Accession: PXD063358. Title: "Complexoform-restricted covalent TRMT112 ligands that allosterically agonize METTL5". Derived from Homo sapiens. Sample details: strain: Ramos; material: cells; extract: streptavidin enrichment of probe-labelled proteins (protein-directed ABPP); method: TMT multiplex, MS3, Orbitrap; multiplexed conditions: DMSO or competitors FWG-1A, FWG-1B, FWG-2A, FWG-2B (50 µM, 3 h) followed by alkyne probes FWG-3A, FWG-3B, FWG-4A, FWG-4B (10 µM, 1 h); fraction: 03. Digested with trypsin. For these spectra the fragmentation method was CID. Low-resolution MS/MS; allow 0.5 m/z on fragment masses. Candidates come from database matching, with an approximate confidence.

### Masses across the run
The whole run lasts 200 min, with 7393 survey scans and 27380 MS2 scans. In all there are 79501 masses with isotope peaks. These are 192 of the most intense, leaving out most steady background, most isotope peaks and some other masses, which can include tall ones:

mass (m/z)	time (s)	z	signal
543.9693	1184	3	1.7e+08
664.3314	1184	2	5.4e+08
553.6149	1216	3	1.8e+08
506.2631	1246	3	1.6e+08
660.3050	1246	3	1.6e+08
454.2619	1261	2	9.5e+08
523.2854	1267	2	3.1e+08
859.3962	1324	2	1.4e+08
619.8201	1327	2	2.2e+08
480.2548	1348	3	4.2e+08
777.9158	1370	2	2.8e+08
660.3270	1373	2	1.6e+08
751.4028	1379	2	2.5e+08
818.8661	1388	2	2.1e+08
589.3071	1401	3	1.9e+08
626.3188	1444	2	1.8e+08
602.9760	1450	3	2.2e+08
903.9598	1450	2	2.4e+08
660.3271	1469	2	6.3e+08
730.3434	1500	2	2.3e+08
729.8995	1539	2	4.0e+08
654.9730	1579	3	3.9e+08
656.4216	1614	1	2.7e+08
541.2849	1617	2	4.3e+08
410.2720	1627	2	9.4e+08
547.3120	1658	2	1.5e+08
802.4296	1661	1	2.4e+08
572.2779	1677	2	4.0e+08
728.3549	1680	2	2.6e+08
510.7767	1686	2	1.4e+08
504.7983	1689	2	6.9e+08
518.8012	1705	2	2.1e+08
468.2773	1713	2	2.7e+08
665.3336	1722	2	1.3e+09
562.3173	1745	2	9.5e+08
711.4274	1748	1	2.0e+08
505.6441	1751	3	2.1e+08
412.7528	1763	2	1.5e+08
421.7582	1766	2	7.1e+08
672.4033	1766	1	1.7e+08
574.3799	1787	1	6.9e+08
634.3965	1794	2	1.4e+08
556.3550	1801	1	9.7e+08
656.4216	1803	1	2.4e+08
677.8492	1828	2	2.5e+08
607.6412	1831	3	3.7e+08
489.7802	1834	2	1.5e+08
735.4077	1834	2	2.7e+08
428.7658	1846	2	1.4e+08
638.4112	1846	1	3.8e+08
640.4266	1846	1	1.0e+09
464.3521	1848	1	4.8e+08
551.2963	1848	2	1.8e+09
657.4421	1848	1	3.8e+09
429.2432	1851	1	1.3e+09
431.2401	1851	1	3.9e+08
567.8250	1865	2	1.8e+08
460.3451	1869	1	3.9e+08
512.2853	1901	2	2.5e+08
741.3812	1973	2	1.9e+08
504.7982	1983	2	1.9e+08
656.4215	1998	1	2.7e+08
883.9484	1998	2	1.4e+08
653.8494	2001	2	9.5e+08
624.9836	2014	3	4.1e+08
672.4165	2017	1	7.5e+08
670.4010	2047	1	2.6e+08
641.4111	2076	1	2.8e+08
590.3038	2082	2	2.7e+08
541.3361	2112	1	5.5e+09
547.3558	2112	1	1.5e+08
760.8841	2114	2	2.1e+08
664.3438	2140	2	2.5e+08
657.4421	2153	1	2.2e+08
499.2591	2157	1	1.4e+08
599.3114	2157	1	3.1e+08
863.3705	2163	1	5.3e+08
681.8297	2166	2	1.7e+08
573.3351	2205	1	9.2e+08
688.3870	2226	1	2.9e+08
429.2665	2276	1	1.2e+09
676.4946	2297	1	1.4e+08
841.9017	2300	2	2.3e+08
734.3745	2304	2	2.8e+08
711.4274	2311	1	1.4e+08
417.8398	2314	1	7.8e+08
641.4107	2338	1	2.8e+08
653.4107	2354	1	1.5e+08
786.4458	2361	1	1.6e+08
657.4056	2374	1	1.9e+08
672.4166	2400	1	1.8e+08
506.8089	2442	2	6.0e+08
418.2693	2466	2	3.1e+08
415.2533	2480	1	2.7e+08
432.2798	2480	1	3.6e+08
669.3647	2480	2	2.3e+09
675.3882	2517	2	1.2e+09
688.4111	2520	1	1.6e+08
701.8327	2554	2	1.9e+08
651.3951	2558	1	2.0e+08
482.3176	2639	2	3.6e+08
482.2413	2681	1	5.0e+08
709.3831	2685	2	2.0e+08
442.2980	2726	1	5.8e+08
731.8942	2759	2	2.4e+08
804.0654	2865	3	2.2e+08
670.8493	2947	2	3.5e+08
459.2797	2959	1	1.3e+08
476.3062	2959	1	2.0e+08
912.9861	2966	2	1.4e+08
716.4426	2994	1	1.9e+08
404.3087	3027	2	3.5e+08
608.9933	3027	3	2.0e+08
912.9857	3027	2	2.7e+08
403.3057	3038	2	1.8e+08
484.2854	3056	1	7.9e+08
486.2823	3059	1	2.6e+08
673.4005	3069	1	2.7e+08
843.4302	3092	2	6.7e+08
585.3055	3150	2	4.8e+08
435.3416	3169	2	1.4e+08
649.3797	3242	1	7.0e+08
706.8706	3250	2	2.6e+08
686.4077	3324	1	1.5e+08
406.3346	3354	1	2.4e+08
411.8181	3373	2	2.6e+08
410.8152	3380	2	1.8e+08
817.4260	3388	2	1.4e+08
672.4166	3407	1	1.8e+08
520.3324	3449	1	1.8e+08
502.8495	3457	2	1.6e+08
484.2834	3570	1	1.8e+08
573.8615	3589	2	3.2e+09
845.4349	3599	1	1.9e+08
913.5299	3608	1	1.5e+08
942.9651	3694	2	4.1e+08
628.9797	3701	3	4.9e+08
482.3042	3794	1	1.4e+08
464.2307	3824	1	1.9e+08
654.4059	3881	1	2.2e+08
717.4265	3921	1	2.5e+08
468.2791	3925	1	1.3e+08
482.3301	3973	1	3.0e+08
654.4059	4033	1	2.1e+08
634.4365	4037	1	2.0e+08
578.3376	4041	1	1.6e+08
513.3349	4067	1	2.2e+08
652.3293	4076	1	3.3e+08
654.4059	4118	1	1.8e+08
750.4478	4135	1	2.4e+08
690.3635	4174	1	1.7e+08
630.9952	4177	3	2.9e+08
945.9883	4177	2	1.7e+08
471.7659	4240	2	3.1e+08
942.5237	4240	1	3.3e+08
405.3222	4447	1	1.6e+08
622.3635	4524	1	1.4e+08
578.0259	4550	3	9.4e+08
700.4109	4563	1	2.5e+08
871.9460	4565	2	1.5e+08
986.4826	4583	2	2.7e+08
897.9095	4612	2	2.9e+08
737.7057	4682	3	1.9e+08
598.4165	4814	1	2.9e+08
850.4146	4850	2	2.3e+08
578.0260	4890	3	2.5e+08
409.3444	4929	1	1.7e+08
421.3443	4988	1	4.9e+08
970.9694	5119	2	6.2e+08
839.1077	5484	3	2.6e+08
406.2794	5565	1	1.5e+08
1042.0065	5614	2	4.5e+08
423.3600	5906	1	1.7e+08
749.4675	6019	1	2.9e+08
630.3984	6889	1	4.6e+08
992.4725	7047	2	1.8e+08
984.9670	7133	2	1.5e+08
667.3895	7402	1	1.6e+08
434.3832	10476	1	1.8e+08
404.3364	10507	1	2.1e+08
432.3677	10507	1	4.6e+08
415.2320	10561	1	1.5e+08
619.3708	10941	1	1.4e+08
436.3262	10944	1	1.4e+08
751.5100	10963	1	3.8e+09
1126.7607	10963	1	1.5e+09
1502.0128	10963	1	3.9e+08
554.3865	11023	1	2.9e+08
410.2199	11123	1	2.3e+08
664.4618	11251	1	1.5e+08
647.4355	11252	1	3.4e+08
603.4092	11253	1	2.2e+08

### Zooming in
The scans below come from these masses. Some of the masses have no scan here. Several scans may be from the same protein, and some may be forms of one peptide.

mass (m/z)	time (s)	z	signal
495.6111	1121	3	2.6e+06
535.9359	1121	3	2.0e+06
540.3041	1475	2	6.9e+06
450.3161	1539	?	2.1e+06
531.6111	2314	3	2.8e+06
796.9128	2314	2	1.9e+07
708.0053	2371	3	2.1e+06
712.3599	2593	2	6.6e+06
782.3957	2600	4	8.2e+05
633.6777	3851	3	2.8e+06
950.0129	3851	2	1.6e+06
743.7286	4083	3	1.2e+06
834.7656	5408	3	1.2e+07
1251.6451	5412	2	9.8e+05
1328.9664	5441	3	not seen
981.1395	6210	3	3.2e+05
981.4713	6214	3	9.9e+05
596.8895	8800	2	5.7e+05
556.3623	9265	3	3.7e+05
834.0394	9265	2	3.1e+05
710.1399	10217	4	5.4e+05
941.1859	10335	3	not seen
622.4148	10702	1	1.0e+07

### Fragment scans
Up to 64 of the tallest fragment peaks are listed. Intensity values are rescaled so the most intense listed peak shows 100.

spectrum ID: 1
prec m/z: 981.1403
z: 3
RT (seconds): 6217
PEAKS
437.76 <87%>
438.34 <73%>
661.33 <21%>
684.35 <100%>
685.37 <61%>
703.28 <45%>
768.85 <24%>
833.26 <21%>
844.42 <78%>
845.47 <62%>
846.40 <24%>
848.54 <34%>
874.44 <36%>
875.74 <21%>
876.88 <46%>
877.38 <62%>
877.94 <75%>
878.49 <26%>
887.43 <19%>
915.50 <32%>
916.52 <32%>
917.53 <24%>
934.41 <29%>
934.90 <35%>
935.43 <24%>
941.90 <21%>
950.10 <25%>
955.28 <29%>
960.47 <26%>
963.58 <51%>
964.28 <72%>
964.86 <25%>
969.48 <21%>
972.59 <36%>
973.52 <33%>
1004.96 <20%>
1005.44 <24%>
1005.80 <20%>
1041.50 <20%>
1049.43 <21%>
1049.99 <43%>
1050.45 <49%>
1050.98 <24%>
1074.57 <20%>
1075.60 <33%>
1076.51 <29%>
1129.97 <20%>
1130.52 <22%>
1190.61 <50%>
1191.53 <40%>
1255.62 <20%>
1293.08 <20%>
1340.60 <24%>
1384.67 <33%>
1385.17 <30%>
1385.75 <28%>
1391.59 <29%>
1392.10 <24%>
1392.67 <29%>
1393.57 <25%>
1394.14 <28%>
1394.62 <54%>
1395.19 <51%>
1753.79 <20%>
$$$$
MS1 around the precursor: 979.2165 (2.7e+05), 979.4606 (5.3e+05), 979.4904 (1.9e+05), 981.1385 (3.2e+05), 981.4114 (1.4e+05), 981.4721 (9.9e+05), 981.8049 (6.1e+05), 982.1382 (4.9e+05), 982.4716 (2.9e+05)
Peak labels:
684.35,y6
844.42,y7
877.38,b13^2
972.59,y9
934.90,b14^2
915.50,y8
1049.43,b17^2
1129.97,b18^2
1753.79,b13
1004.96,b16-H2O^2
Proposed sequence: [+304.2071]-LLEDSNM[+15.9949]DTTLEADTGAC[+57.0215]PEVLAR (low)
Source protein: RasGAP-activating-like protein 1 (RASAL1, O95294), if the peptide is right

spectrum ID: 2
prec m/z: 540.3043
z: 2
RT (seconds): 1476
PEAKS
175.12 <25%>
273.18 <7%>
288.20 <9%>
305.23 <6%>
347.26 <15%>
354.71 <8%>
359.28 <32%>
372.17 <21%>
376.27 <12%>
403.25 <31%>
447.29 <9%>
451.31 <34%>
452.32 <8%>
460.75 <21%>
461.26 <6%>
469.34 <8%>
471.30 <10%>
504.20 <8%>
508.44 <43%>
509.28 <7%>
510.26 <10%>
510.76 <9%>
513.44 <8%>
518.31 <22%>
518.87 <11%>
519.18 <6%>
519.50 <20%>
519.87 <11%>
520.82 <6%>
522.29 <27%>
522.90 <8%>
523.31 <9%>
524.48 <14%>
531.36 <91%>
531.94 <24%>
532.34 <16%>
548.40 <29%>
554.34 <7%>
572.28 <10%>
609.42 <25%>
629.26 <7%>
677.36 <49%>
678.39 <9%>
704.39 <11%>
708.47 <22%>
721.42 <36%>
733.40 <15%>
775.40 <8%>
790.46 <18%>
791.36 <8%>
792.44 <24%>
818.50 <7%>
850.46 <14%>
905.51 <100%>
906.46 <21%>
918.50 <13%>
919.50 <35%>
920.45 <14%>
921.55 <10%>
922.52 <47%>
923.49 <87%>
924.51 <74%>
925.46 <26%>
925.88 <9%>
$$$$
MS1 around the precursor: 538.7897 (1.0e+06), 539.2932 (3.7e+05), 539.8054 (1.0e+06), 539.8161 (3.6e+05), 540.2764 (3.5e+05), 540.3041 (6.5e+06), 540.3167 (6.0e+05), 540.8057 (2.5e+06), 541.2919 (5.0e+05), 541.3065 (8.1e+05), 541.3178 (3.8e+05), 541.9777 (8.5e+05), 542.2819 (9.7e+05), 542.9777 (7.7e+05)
Peak labels:
905.51,b6
531.36,prec-H2O^2
677.36,b4
403.25,y3
548.40,b3
175.12,y1
906.46,b6+i
790.46,b5
376.27,b1
704.39,y6
678.39,b4+i
447.29,b2
791.36,b5+i
273.18,y2-NH3
Proposed sequence: [+304.2071]-AATELDR (very high)
Source protein: RPA-related protein RADX (RADX, Q6NSI4)

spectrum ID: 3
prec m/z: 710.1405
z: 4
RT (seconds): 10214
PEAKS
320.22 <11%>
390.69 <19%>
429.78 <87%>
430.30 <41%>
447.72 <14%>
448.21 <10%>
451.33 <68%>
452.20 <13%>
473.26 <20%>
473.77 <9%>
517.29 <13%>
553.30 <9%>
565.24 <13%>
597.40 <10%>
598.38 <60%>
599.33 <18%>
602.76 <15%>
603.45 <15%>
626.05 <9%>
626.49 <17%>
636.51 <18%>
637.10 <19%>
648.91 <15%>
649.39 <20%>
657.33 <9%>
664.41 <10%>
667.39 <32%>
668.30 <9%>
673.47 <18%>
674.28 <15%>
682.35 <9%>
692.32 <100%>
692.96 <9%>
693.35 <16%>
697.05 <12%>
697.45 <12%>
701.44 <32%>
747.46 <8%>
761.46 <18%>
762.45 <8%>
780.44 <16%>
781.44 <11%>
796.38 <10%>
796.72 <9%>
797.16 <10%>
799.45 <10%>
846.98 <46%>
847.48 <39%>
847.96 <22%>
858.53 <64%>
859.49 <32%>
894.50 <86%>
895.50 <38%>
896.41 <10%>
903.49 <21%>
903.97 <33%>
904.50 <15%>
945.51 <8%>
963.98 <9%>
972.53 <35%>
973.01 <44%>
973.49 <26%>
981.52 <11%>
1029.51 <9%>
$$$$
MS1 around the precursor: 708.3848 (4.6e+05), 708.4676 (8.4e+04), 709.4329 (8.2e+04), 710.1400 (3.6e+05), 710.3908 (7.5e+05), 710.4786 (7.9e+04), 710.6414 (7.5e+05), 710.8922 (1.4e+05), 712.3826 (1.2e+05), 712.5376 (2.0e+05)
Peak labels:
429.78,y4^2
894.50,b5
451.33,y1
858.53,y4
598.38,y2
846.98,b12^2
973.01,y14^2
895.50,b5+i
903.97,b13^2
859.49,y4+i
667.39,b3
473.26,y5^2
649.39,b3-H2O
761.46,y3
599.33,y2+i
780.44,b4
452.20,y1+i
781.44,b4+i
1029.51,y15^2
553.30,b2
668.30,b3+i
945.51,y5
Proposed sequence: [+304.2071]-TM[+15.9949]NLNPM[+15.9949]ILTNILSSPYFK[+304.2071] (very high)
Source protein: Pre-mRNA-splicing factor 38B (PRPF38B, Q5VTL8)

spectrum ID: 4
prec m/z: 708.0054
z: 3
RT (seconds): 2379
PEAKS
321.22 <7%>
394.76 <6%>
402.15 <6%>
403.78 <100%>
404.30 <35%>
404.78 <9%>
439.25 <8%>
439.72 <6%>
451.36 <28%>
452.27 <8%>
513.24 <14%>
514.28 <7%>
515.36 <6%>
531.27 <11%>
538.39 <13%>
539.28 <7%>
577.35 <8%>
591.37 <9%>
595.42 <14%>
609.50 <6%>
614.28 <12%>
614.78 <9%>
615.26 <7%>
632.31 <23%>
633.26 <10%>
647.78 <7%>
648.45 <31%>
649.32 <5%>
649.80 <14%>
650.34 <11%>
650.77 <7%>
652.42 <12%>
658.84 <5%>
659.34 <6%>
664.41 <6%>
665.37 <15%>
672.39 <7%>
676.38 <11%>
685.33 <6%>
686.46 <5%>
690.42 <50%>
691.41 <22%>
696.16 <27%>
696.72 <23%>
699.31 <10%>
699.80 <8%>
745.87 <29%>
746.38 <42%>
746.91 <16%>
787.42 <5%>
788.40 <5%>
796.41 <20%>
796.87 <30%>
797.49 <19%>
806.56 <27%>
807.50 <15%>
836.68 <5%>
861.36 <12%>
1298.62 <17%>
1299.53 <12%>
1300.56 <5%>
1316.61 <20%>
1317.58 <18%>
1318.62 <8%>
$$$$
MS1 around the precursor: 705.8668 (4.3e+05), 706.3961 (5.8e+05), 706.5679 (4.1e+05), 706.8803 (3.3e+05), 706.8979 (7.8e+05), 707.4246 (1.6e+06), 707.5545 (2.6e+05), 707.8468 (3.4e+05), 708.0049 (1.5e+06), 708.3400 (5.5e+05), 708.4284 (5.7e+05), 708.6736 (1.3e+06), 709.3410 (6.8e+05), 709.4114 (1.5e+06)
Peak labels:
403.78,y6^2
746.38,y13^2
796.87,y14^2
451.36,y1
806.56,y6
632.31,b7
1316.61,b14
1317.58,b14+i
1298.62,b14-H2O
807.50,y6+i
649.80,b14-H2O^2
595.42,y3
513.24,b6-H2O
538.39,y2
861.36,y15^2
652.42,y4
1299.53,b14-H2O+i
614.28,b7-H2O or b13-H2O^2
531.27,b6
633.26,b7+i
452.27,y1+i
577.35,y3-H2O
439.25,y7^2
647.78,y11^2
402.15,b5
787.42,y14-H2O^2
836.68,b19^2
658.84,b14^2
Proposed sequence: [+42.0106]-SGGGTETPVGC[+57.0215]EAAPGGGSK[+304.2071] (very high)
Source protein: Biogenesis of lysosome-related organelles complex 1 subunit 5 (BLOC1S5, Q8TDH9)

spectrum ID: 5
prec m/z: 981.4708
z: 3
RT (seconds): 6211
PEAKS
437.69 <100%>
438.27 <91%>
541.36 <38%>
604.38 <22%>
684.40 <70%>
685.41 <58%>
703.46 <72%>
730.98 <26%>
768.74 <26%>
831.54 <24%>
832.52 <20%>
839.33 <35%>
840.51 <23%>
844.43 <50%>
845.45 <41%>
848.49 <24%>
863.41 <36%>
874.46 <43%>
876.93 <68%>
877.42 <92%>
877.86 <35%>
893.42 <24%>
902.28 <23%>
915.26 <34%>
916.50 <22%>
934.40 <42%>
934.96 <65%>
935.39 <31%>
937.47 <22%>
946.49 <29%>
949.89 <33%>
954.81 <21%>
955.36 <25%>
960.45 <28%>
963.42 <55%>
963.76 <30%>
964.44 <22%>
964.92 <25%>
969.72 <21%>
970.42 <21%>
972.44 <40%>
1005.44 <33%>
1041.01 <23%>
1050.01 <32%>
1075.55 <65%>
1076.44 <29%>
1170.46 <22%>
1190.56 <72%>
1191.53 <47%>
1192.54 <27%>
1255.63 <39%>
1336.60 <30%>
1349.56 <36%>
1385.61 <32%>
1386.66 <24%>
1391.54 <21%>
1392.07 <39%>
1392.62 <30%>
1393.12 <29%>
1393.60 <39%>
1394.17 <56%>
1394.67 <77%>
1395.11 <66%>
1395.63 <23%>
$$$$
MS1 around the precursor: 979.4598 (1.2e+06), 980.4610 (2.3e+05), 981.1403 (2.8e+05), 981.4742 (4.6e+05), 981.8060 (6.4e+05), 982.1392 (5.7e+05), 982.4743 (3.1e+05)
Peak labels:
437.69,y7^2
1190.56,b8
703.46,b4
876.93,y14^2
1075.55,b7
1191.53,b8+i
874.46,y7
934.40,y15^2
541.36,y4
863.41,b12^2
1336.60,b9-NH3 or b20^2
1076.44,b7+i
960.45,b6
730.98,y12^2
831.54,b5
1170.46,y19^2
604.38,b3
Proposed sequence: [+304.2071]-EGIVQEDDYENEVEDFGELRPR (high)
Source protein: TPR and ankyrin repeat-containing protein 1 (TRANK1, O15050)

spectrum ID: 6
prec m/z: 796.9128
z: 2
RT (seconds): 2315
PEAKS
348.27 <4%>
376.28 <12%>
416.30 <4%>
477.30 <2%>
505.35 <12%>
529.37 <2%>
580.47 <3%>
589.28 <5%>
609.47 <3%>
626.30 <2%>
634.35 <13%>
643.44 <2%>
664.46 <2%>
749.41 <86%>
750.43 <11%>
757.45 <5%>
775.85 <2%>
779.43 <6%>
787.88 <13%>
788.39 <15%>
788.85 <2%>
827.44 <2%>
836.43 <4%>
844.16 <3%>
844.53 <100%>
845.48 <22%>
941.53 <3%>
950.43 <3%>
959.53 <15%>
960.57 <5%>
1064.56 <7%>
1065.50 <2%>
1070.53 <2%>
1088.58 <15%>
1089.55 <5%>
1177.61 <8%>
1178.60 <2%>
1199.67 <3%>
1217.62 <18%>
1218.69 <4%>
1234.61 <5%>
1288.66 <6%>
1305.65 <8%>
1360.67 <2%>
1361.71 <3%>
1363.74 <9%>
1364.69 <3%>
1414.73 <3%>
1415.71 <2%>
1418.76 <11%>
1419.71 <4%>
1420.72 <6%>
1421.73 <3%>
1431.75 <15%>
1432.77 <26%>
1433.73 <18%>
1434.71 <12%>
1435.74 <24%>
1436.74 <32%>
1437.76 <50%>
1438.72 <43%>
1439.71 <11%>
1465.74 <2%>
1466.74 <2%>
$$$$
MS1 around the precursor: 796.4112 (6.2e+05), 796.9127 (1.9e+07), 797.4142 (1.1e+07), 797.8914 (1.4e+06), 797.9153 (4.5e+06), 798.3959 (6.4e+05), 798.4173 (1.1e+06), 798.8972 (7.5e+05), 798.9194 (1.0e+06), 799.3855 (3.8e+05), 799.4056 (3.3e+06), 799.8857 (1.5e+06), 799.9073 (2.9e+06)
Peak labels:
844.53,y9
749.41,b4
845.48,y9+i
1217.62,y12
959.53,y10
1088.58,y11
787.88,prec-H2O^2
634.35,b3
376.28,b1
505.35,b2
750.43,b4+i
1418.76,b12
1305.65,b11
1177.61,b9
1064.56,b8
1288.66,b11-NH3
757.45,y8
1089.55,y11+i
960.57,y10+i
1234.61,b10
836.43,b5
1218.69,y12+i
416.30,y4
348.27,a1
1419.71,b12+i
950.43,b7
609.47,y12^2
1199.67,y12-H2O
941.53,y10-H2O
626.30,y6-NH3
529.37,y5
1178.60,b9+i
643.44,y6
827.44,y9-NH3
1070.53,y11-H2O
1065.50,b8+i
477.30,a2
Proposed sequence: [+304.2071]-AEEDSGGNLGALR (very high)
Source protein: RasGAP-activating-like protein 1 (RASAL1, O95294)

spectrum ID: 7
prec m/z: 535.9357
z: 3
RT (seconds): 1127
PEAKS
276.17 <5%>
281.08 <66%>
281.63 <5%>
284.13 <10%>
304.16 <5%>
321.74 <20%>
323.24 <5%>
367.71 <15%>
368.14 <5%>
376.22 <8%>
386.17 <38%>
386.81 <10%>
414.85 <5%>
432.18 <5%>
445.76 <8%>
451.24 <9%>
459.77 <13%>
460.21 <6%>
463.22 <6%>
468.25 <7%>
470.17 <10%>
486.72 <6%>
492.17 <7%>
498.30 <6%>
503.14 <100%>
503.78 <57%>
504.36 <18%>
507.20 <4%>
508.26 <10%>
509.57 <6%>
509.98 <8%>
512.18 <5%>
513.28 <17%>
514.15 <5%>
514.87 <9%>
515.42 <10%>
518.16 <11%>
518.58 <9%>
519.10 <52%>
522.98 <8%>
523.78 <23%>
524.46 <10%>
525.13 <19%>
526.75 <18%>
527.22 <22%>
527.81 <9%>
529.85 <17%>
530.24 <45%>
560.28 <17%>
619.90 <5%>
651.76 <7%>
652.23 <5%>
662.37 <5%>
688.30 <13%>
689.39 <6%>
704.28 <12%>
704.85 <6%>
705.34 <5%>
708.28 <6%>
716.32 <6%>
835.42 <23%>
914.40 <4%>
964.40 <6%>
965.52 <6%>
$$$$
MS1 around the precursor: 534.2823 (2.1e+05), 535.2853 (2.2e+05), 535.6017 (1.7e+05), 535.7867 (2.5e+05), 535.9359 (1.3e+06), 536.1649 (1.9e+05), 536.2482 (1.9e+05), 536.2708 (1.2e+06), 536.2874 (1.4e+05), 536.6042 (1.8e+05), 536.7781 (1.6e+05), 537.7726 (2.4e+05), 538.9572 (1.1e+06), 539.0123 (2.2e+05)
Peak labels:
281.08,y4^2
530.24,prec-H2O^3
386.17,b4^2
523.78,b6^2
835.42,y6
321.74,b3^2
513.28,b2
560.28,y4
688.30,y5
459.77,b5^2
514.87,b6-H2O^2
376.22,b1
964.40,y7
716.32,b9^2
689.39,y5+i
304.16,y2
432.18,y3
514.15,b2+i
Proposed sequence: [+304.2071]-AHEEFQQQER (very high)
Source protein: RasGAP-activating-like protein 1 (RASAL1, O95294)

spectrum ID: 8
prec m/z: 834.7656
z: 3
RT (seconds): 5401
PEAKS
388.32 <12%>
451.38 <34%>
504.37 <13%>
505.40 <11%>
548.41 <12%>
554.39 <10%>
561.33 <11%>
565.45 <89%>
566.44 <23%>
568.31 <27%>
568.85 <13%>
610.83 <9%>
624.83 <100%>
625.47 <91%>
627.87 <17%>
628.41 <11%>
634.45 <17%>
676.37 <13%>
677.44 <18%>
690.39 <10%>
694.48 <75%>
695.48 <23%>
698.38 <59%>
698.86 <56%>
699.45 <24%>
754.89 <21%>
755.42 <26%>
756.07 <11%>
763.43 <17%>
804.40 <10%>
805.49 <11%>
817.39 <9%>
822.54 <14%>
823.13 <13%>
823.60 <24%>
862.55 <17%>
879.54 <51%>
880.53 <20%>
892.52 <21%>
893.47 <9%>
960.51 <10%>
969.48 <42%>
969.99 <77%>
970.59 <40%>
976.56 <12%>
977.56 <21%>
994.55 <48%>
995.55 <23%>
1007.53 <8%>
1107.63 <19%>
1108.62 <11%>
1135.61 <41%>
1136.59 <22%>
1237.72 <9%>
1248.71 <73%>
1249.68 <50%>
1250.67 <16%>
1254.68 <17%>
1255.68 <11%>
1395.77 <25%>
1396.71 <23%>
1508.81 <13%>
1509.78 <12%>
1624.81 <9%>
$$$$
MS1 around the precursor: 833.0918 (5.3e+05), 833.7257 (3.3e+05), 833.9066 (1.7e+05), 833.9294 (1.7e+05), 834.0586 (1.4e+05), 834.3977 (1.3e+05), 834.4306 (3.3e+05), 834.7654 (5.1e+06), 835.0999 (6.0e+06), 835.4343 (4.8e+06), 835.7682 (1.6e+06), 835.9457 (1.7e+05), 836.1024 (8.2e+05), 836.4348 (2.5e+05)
Peak labels:
624.83,b8^2
565.45,y2
694.48,y3
1248.71,b8
698.38,b9^2
879.54,y5
1249.68,b8+i
994.55,y6
969.48,b14^2
1135.61,b7
451.38,y1
1395.77,b9
995.55,y6+i
695.48,y3+i
566.44,y2+i
1396.71,b9+i
1136.59,b7+i
977.56,y6-NH3
892.52,b5
754.89,b10^2
880.53,y5+i
1107.63,y7
677.44,y3-NH3
1254.68,y8
862.55,y5-NH3
627.87,y8^2
634.45,b3
763.43,b4
822.54,y4
1508.81,b10
976.56,y6-H2O
548.41,y2-NH3
1509.78,b10+i
1108.62,y7+i
1255.68,y8+i
805.49,y4-NH3
960.51,b14-H2O^2
554.39,y7^2
1237.72,y8-NH3
893.47,b5+i
1007.53,b6
Proposed sequence: [+304.2071]-TVEEEDQIFLDGQENK[+304.2071] (very high)
Source protein: Nuclear envelope pore membrane protein POM 121 (POM121, Q96HA1) (or a close relative)

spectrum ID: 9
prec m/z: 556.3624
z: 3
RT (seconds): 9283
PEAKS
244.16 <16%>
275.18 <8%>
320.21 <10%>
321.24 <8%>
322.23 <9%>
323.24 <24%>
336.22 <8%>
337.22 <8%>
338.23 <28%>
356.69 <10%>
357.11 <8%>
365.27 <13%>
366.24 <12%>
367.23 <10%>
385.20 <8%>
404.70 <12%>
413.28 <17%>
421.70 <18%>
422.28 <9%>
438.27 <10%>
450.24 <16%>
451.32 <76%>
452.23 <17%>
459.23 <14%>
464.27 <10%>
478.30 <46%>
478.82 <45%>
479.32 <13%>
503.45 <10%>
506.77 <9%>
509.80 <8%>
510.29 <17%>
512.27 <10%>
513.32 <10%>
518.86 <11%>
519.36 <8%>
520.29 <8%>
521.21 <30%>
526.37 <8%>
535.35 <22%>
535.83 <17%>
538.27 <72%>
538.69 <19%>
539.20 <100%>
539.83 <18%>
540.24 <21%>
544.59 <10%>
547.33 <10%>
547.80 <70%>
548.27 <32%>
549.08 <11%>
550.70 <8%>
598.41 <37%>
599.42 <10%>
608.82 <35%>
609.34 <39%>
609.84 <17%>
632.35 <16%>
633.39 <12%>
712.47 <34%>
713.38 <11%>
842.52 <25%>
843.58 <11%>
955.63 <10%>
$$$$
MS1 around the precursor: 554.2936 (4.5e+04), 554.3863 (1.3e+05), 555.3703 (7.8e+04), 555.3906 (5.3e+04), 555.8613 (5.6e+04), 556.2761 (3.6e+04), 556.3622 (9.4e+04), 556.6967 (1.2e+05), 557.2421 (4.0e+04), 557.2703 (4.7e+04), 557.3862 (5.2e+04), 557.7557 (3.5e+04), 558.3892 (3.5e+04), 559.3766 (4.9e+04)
Peak labels:
451.32,y1
478.30,b6^2
609.34,b8^2
598.41,y2
712.47,y3
842.52,b5
535.35,b7^2
421.70,b5^2
452.23,y1+i
632.35,b3
365.27,b4^2
713.38,y3+i
843.58,b5+i
955.63,b6
599.42,y2+i
550.70,prec-H2O^3
526.37,b7-H2O^2
519.36,b2
Proposed sequence: [+304.2071]-TILPLINFK[+304.2071] (very high)
Source protein: 1-phosphatidylinositol 4,5-bisphosphate phosphodiesterase gamma-2 (PLCG2, P16885)

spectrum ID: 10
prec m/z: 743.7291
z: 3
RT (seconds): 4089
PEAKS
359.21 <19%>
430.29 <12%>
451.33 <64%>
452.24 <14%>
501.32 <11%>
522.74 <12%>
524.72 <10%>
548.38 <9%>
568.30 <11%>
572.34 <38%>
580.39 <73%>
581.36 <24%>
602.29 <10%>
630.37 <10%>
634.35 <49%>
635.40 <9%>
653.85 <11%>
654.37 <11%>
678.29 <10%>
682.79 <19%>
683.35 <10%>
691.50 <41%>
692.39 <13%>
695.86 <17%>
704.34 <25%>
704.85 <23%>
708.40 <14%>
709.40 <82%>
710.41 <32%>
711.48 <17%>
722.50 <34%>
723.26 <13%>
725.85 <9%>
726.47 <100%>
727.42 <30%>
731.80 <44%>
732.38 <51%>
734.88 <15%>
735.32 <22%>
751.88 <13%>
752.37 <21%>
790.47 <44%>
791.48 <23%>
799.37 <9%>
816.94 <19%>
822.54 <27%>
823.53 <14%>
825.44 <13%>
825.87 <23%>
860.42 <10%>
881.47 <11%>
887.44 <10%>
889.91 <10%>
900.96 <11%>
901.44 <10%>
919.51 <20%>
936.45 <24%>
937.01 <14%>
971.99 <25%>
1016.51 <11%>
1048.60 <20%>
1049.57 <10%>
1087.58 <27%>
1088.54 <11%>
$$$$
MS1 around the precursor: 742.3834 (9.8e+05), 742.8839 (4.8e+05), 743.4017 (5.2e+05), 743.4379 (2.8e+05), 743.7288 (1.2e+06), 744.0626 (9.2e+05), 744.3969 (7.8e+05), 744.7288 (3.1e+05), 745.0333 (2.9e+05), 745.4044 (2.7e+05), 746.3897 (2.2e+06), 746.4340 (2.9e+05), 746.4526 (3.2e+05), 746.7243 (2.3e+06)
Peak labels:
709.40,y3
580.39,y2
451.33,y1
790.47,b5
691.50,b4
710.41,y3+i
822.54,y4
704.34,b11^2
581.36,y2+i
791.48,b5+i
919.51,b6
1048.60,b7
452.24,y1+i
823.53,y4+i
825.44,b13^2
653.85,b10^2
568.30,b8^2
889.91,b14^2
1049.57,b7+i
524.72,b7^2
Proposed sequence: [+304.2071]-DSALVEESNGTLEEK[+304.2071] (very high)
Source protein: tRNA (adenine(58)-N(1))-methyltransferase non-catalytic subunit TRM6 (TRMT6, Q9UJA5)

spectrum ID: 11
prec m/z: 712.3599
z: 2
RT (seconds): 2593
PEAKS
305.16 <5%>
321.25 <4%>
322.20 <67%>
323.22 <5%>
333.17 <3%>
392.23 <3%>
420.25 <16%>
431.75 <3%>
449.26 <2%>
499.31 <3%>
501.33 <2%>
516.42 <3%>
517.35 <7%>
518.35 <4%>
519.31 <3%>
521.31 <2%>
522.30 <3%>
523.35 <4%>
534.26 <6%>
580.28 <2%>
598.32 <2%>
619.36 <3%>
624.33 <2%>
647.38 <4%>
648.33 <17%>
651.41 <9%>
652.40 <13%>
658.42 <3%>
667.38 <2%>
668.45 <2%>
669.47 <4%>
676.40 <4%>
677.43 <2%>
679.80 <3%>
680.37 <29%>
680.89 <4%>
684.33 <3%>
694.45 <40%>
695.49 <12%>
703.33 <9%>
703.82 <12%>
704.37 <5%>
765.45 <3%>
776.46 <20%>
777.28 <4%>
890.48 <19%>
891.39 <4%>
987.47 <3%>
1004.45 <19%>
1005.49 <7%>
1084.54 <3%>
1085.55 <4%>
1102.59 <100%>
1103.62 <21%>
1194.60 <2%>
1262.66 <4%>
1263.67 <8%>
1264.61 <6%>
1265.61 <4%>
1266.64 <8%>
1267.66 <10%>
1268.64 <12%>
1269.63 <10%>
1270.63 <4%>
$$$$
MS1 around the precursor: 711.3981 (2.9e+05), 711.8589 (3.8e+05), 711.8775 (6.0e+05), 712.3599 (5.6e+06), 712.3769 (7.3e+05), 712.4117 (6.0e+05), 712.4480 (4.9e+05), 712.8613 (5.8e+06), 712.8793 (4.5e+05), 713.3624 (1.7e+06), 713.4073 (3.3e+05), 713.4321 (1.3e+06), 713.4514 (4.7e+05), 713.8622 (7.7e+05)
Peak labels:
1102.59,b7
322.20,y2
1103.62,b7+i
776.46,b4
890.48,y7 or b5
1004.45,y8
648.33,y5
420.25,b1
703.33,prec-H2O^2
1005.49,y8+i
305.16,y2-NH3
647.38,b3
1085.55,b7-NH3
619.36,a3
1084.54,b7-H2O
392.23,a1
Proposed sequence: [+304.2071]-DNLENPDFR (very high)
Source protein: 1-phosphatidylinositol 4,5-bisphosphate phosphodiesterase gamma-2 (PLCG2, P16885)

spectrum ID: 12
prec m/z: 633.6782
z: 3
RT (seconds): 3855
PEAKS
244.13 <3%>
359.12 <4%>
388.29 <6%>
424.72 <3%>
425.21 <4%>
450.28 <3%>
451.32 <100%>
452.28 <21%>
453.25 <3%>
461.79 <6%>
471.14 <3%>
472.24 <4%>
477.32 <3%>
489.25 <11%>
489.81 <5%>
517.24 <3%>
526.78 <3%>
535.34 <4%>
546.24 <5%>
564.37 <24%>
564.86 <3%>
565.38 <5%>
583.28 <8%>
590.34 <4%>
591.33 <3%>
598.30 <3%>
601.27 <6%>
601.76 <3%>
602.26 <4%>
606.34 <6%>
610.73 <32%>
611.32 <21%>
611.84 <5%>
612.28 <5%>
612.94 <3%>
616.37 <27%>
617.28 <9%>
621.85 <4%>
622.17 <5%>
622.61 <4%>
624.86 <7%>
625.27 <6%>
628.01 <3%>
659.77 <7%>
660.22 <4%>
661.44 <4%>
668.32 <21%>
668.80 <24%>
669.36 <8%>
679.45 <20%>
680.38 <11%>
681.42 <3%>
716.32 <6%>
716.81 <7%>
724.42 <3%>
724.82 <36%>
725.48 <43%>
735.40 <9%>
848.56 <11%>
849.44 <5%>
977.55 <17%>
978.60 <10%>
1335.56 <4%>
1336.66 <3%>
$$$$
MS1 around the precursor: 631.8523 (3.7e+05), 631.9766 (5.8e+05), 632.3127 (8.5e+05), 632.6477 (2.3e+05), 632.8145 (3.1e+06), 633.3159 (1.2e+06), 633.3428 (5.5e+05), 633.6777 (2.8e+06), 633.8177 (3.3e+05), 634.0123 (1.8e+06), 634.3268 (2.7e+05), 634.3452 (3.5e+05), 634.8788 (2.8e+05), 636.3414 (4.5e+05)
Peak labels:
451.32,y1
724.82,b10^2
610.73,b8^2
668.80,b9^2
564.37,y2
452.28,y1+i
679.45,y3
977.55,b6
848.56,b5
680.38,y3+i
489.25,b6^2
978.60,b6+i
735.40,b4
583.28,y7^2
461.79,y5^2
606.34,b3
849.44,b5+i
661.44,y3-H2O
1335.56,b9
424.72,b5^2
1336.66,b9+i
477.32,b2
Proposed sequence: [+304.2071]-TAEELENEDLK[+304.2071] (very high)
Source protein: SEC14-like protein 1 (SEC14L1, Q92503)

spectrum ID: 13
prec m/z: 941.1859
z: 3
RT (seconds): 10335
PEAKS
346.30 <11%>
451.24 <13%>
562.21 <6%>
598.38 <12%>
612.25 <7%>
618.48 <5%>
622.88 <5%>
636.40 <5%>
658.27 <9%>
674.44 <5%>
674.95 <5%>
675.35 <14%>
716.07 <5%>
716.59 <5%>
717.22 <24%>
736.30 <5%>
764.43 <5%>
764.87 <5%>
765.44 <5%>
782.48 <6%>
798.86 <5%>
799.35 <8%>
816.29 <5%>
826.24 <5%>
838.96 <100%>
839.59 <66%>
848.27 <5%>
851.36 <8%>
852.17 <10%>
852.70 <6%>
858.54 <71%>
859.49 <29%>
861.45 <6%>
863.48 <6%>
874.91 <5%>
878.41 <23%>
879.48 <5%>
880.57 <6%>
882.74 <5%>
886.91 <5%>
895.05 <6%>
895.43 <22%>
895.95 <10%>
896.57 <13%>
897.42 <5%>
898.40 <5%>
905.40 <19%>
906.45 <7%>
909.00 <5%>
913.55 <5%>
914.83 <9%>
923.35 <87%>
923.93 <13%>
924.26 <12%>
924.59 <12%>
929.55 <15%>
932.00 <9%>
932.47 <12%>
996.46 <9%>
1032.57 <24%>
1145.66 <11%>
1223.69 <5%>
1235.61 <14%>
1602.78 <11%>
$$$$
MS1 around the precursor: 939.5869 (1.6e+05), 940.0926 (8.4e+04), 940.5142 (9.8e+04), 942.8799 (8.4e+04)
Against scan 3, this peptide measures about 16.00 Da lighter. Recurring here: that scan's y1, y2 and y4. Shifted by that mass, divided by the ion's charge: scan 3's b4 to 764.43, b5 to 878.41, b12^2 to 838.96.
Peak labels:
838.96,b12^2
858.54,y4
859.49,y4+i
1032.57,y6
878.41,b5
895.43,b13^2
675.35,b9^2
1235.61,b8
923.93,y13^2
451.24,y1
598.38,y2
1145.66,y7
782.48,b11^2
861.45,b5-NH3
879.48,b5+i
764.43,b4
Proposed sequence: [+304.2071]-TMNLNPM[+15.9949]ILTNILSSPYFK[+304.2071] (very high)
Source protein: Pre-mRNA-splicing factor 38B (PRPF38B, Q5VTL8)

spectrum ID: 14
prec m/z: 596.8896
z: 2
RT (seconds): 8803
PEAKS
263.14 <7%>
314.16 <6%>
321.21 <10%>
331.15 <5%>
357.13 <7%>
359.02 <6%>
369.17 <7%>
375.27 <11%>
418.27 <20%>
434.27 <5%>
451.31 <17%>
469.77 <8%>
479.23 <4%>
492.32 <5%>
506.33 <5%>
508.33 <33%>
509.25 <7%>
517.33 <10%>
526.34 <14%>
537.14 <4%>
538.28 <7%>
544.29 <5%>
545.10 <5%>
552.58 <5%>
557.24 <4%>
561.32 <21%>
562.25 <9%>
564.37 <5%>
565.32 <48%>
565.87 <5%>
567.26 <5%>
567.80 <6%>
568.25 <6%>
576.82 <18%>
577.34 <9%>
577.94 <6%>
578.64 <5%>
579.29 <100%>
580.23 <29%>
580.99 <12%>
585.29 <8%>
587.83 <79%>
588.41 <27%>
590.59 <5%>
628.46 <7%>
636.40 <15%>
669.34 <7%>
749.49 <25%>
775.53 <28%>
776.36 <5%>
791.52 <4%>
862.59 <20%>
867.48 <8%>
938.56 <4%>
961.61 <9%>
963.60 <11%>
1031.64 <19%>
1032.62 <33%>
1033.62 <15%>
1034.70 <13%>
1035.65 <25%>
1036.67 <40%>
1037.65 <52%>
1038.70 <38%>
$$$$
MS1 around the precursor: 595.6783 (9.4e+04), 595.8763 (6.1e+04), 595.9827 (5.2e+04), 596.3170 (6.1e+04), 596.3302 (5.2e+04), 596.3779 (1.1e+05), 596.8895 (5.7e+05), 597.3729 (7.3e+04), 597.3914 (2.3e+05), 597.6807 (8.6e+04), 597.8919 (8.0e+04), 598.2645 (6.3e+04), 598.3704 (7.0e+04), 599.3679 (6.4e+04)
Peak labels:
587.83,prec-H2O^2
565.32,b2
775.53,y7
749.49,b4
862.59,b5
418.27,b1
636.40,b3
961.61,b6
628.46,y6
314.16,y3-NH3
331.15,y3
776.36,y7+i
Proposed sequence: [+304.2071]-LFAIIVGR (very high)
Source protein: Metalloendopeptidase OMA1, mitochondrial (OMA1, Q96E52)

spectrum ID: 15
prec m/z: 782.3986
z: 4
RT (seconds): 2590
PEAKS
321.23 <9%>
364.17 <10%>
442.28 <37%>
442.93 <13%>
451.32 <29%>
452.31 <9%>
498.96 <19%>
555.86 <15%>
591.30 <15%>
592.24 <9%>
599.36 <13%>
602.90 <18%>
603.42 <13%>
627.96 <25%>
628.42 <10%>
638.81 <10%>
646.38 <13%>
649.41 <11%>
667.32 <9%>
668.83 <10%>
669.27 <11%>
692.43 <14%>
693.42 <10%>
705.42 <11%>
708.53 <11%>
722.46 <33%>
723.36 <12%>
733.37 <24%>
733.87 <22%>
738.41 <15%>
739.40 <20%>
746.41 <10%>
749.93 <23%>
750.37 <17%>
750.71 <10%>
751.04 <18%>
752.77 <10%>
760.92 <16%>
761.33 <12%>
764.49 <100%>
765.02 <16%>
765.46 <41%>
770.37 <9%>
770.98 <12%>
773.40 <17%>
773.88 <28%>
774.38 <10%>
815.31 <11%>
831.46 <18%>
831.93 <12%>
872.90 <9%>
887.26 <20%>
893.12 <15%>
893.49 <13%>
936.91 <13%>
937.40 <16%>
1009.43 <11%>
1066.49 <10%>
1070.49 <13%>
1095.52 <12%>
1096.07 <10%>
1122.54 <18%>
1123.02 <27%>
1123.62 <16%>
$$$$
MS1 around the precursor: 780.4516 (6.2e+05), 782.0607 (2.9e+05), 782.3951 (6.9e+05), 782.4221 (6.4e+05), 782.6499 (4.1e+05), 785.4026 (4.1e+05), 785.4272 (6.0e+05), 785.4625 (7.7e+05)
Peak labels:
442.28,y2^2
451.32,y1
733.37,b9^2
1122.54,b16^2
831.46,y9^2
936.91,b12^2
668.83,b8^2
452.31,y1+i
Proposed sequence: K[+304.2071]EEEEEEEEYDEGSNLK[+304.2071]K[+304.2071] (high) / [+304.2071]-KEEEEEEEEYDEGSNLK[+304.2071]K[+304.2071] (very low)
These differ only in where the modification sits.
Source protein: Malectin (MLEC, Q14165)

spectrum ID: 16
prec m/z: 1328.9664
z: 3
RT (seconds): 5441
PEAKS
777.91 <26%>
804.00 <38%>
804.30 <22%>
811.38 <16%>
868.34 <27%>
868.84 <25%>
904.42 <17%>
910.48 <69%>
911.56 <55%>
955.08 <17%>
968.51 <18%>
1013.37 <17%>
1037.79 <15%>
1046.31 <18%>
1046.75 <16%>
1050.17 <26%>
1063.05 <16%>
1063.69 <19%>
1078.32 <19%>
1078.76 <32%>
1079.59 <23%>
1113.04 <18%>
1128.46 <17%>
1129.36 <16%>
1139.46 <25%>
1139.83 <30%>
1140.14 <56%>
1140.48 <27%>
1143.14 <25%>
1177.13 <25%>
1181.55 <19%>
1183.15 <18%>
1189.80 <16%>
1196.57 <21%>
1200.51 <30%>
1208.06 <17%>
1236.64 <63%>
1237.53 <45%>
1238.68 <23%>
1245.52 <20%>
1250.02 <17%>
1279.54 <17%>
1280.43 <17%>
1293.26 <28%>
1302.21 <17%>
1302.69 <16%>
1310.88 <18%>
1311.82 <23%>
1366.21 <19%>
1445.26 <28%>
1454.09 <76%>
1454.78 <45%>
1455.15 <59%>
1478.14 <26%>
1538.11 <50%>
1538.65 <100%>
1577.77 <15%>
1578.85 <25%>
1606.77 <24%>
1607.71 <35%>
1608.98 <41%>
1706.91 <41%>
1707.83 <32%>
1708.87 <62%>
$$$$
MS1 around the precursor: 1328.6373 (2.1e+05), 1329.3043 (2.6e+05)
Peak labels:
1538.65,y28^2
1454.09,y26^2
910.48,b5
1140.14,y20^2
1706.91,b13
1607.71,y13
1707.83,b13+i
1140.48,y8
868.84,y14^2
804.30,y13^2
968.51,y6
955.08,y16^2
904.42,y15^2
811.38,b4
1189.80,b20^2
1577.77,b12
Proposed sequence: [+304.2071]-DYLDVPAPEATTEPDSATAEPDSAPATSEGQ[+0.9840]DK[+304.2071] (moderate)
Source protein: Uncharacterized protein C15orf39 (C15orf39, Q6ZRI6), if the peptide is right

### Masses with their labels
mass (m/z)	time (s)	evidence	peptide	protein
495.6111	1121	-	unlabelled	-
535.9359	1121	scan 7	[+304.2071]-AHEEFQQQER	RASAL1
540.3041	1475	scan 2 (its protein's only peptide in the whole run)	[+304.2071]-AATELDR	RADX (rests on one peptide)
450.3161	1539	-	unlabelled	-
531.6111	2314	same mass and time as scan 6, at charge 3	[+304.2071]-AEEDSGGNLGALR	RASAL1
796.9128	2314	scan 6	[+304.2071]-AEEDSGGNLGALR	RASAL1
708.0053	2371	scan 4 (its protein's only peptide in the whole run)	[+42.0106]-SGGGTETPVGC[+57.0215]EAAPGGGSK[+304.2071]	BLOC1S5 (rests on one peptide)
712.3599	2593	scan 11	[+304.2071]-DNLENPDFR	PLCG2
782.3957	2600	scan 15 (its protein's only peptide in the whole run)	K[+304.2071]EEEEEEEEYDEGSNLK[+304.2071]K[+304.2071] (site uncertain)	MLEC (rests on one peptide)
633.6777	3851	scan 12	[+304.2071]-TAEELENEDLK[+304.2071]	SEC14L1
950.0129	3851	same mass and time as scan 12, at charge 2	[+304.2071]-TAEELENEDLK[+304.2071]	SEC14L1
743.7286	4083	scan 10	[+304.2071]-DSALVEESNGTLEEK[+304.2071]	TRMT6
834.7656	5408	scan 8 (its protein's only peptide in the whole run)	[+304.2071]-TVEEEDQIFLDGQENK[+304.2071]	POM121 (or a close relative) (rests on one peptide)
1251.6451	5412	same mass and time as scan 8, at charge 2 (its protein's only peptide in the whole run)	[+304.2071]-TVEEEDQIFLDGQENK[+304.2071]	POM121 (or a close relative) (rests on one peptide)
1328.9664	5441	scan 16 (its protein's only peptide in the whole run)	[+304.2071]-DYLDVPAPEATTEPDSATAEPDSAPATSEGQ[+0.9840]DK[+304.2071] (uncertain)	C15orf39, if the peptide is right (rests on one peptide)
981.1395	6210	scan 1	[+304.2071]-LLEDSNM[+15.9949]DTTLEADTGAC[+57.0215]PEVLAR (uncertain)	RASAL1, if the peptide is right
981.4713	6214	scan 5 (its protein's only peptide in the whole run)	[+304.2071]-EGIVQEDDYENEVEDFGELRPR	TRANK1 (rests on one peptide)
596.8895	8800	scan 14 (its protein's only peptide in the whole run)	[+304.2071]-LFAIIVGR	OMA1 (rests on one peptide)
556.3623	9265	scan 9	[+304.2071]-TILPLINFK[+304.2071]	PLCG2
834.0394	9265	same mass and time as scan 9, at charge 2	[+304.2071]-TILPLINFK[+304.2071]	PLCG2
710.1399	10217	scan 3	[+304.2071]-TM[+15.9949]NLNPM[+15.9949]ILTNILSSPYFK[+304.2071]	PRPF38B
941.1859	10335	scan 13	[+304.2071]-TMNLNPM[+15.9949]ILTNILSSPYFK[+304.2071]	PRPF38B
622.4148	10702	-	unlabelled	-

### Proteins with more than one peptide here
- Scans 6 and 7: 2 peptides of RasGAP-activating-like protein 1 (RASAL1, O95294). These scans cover residues 239-251 and 785-794 of its 804 residues. Scan 1 may belong here too.
- Scans 9 and 11: 2 peptides of 1-phosphatidylinositol 4,5-bisphosphate phosphodiesterase gamma-2 (PLCG2, P16885). These scans cover residues 168-176 and 945-953 of its 1265 residues.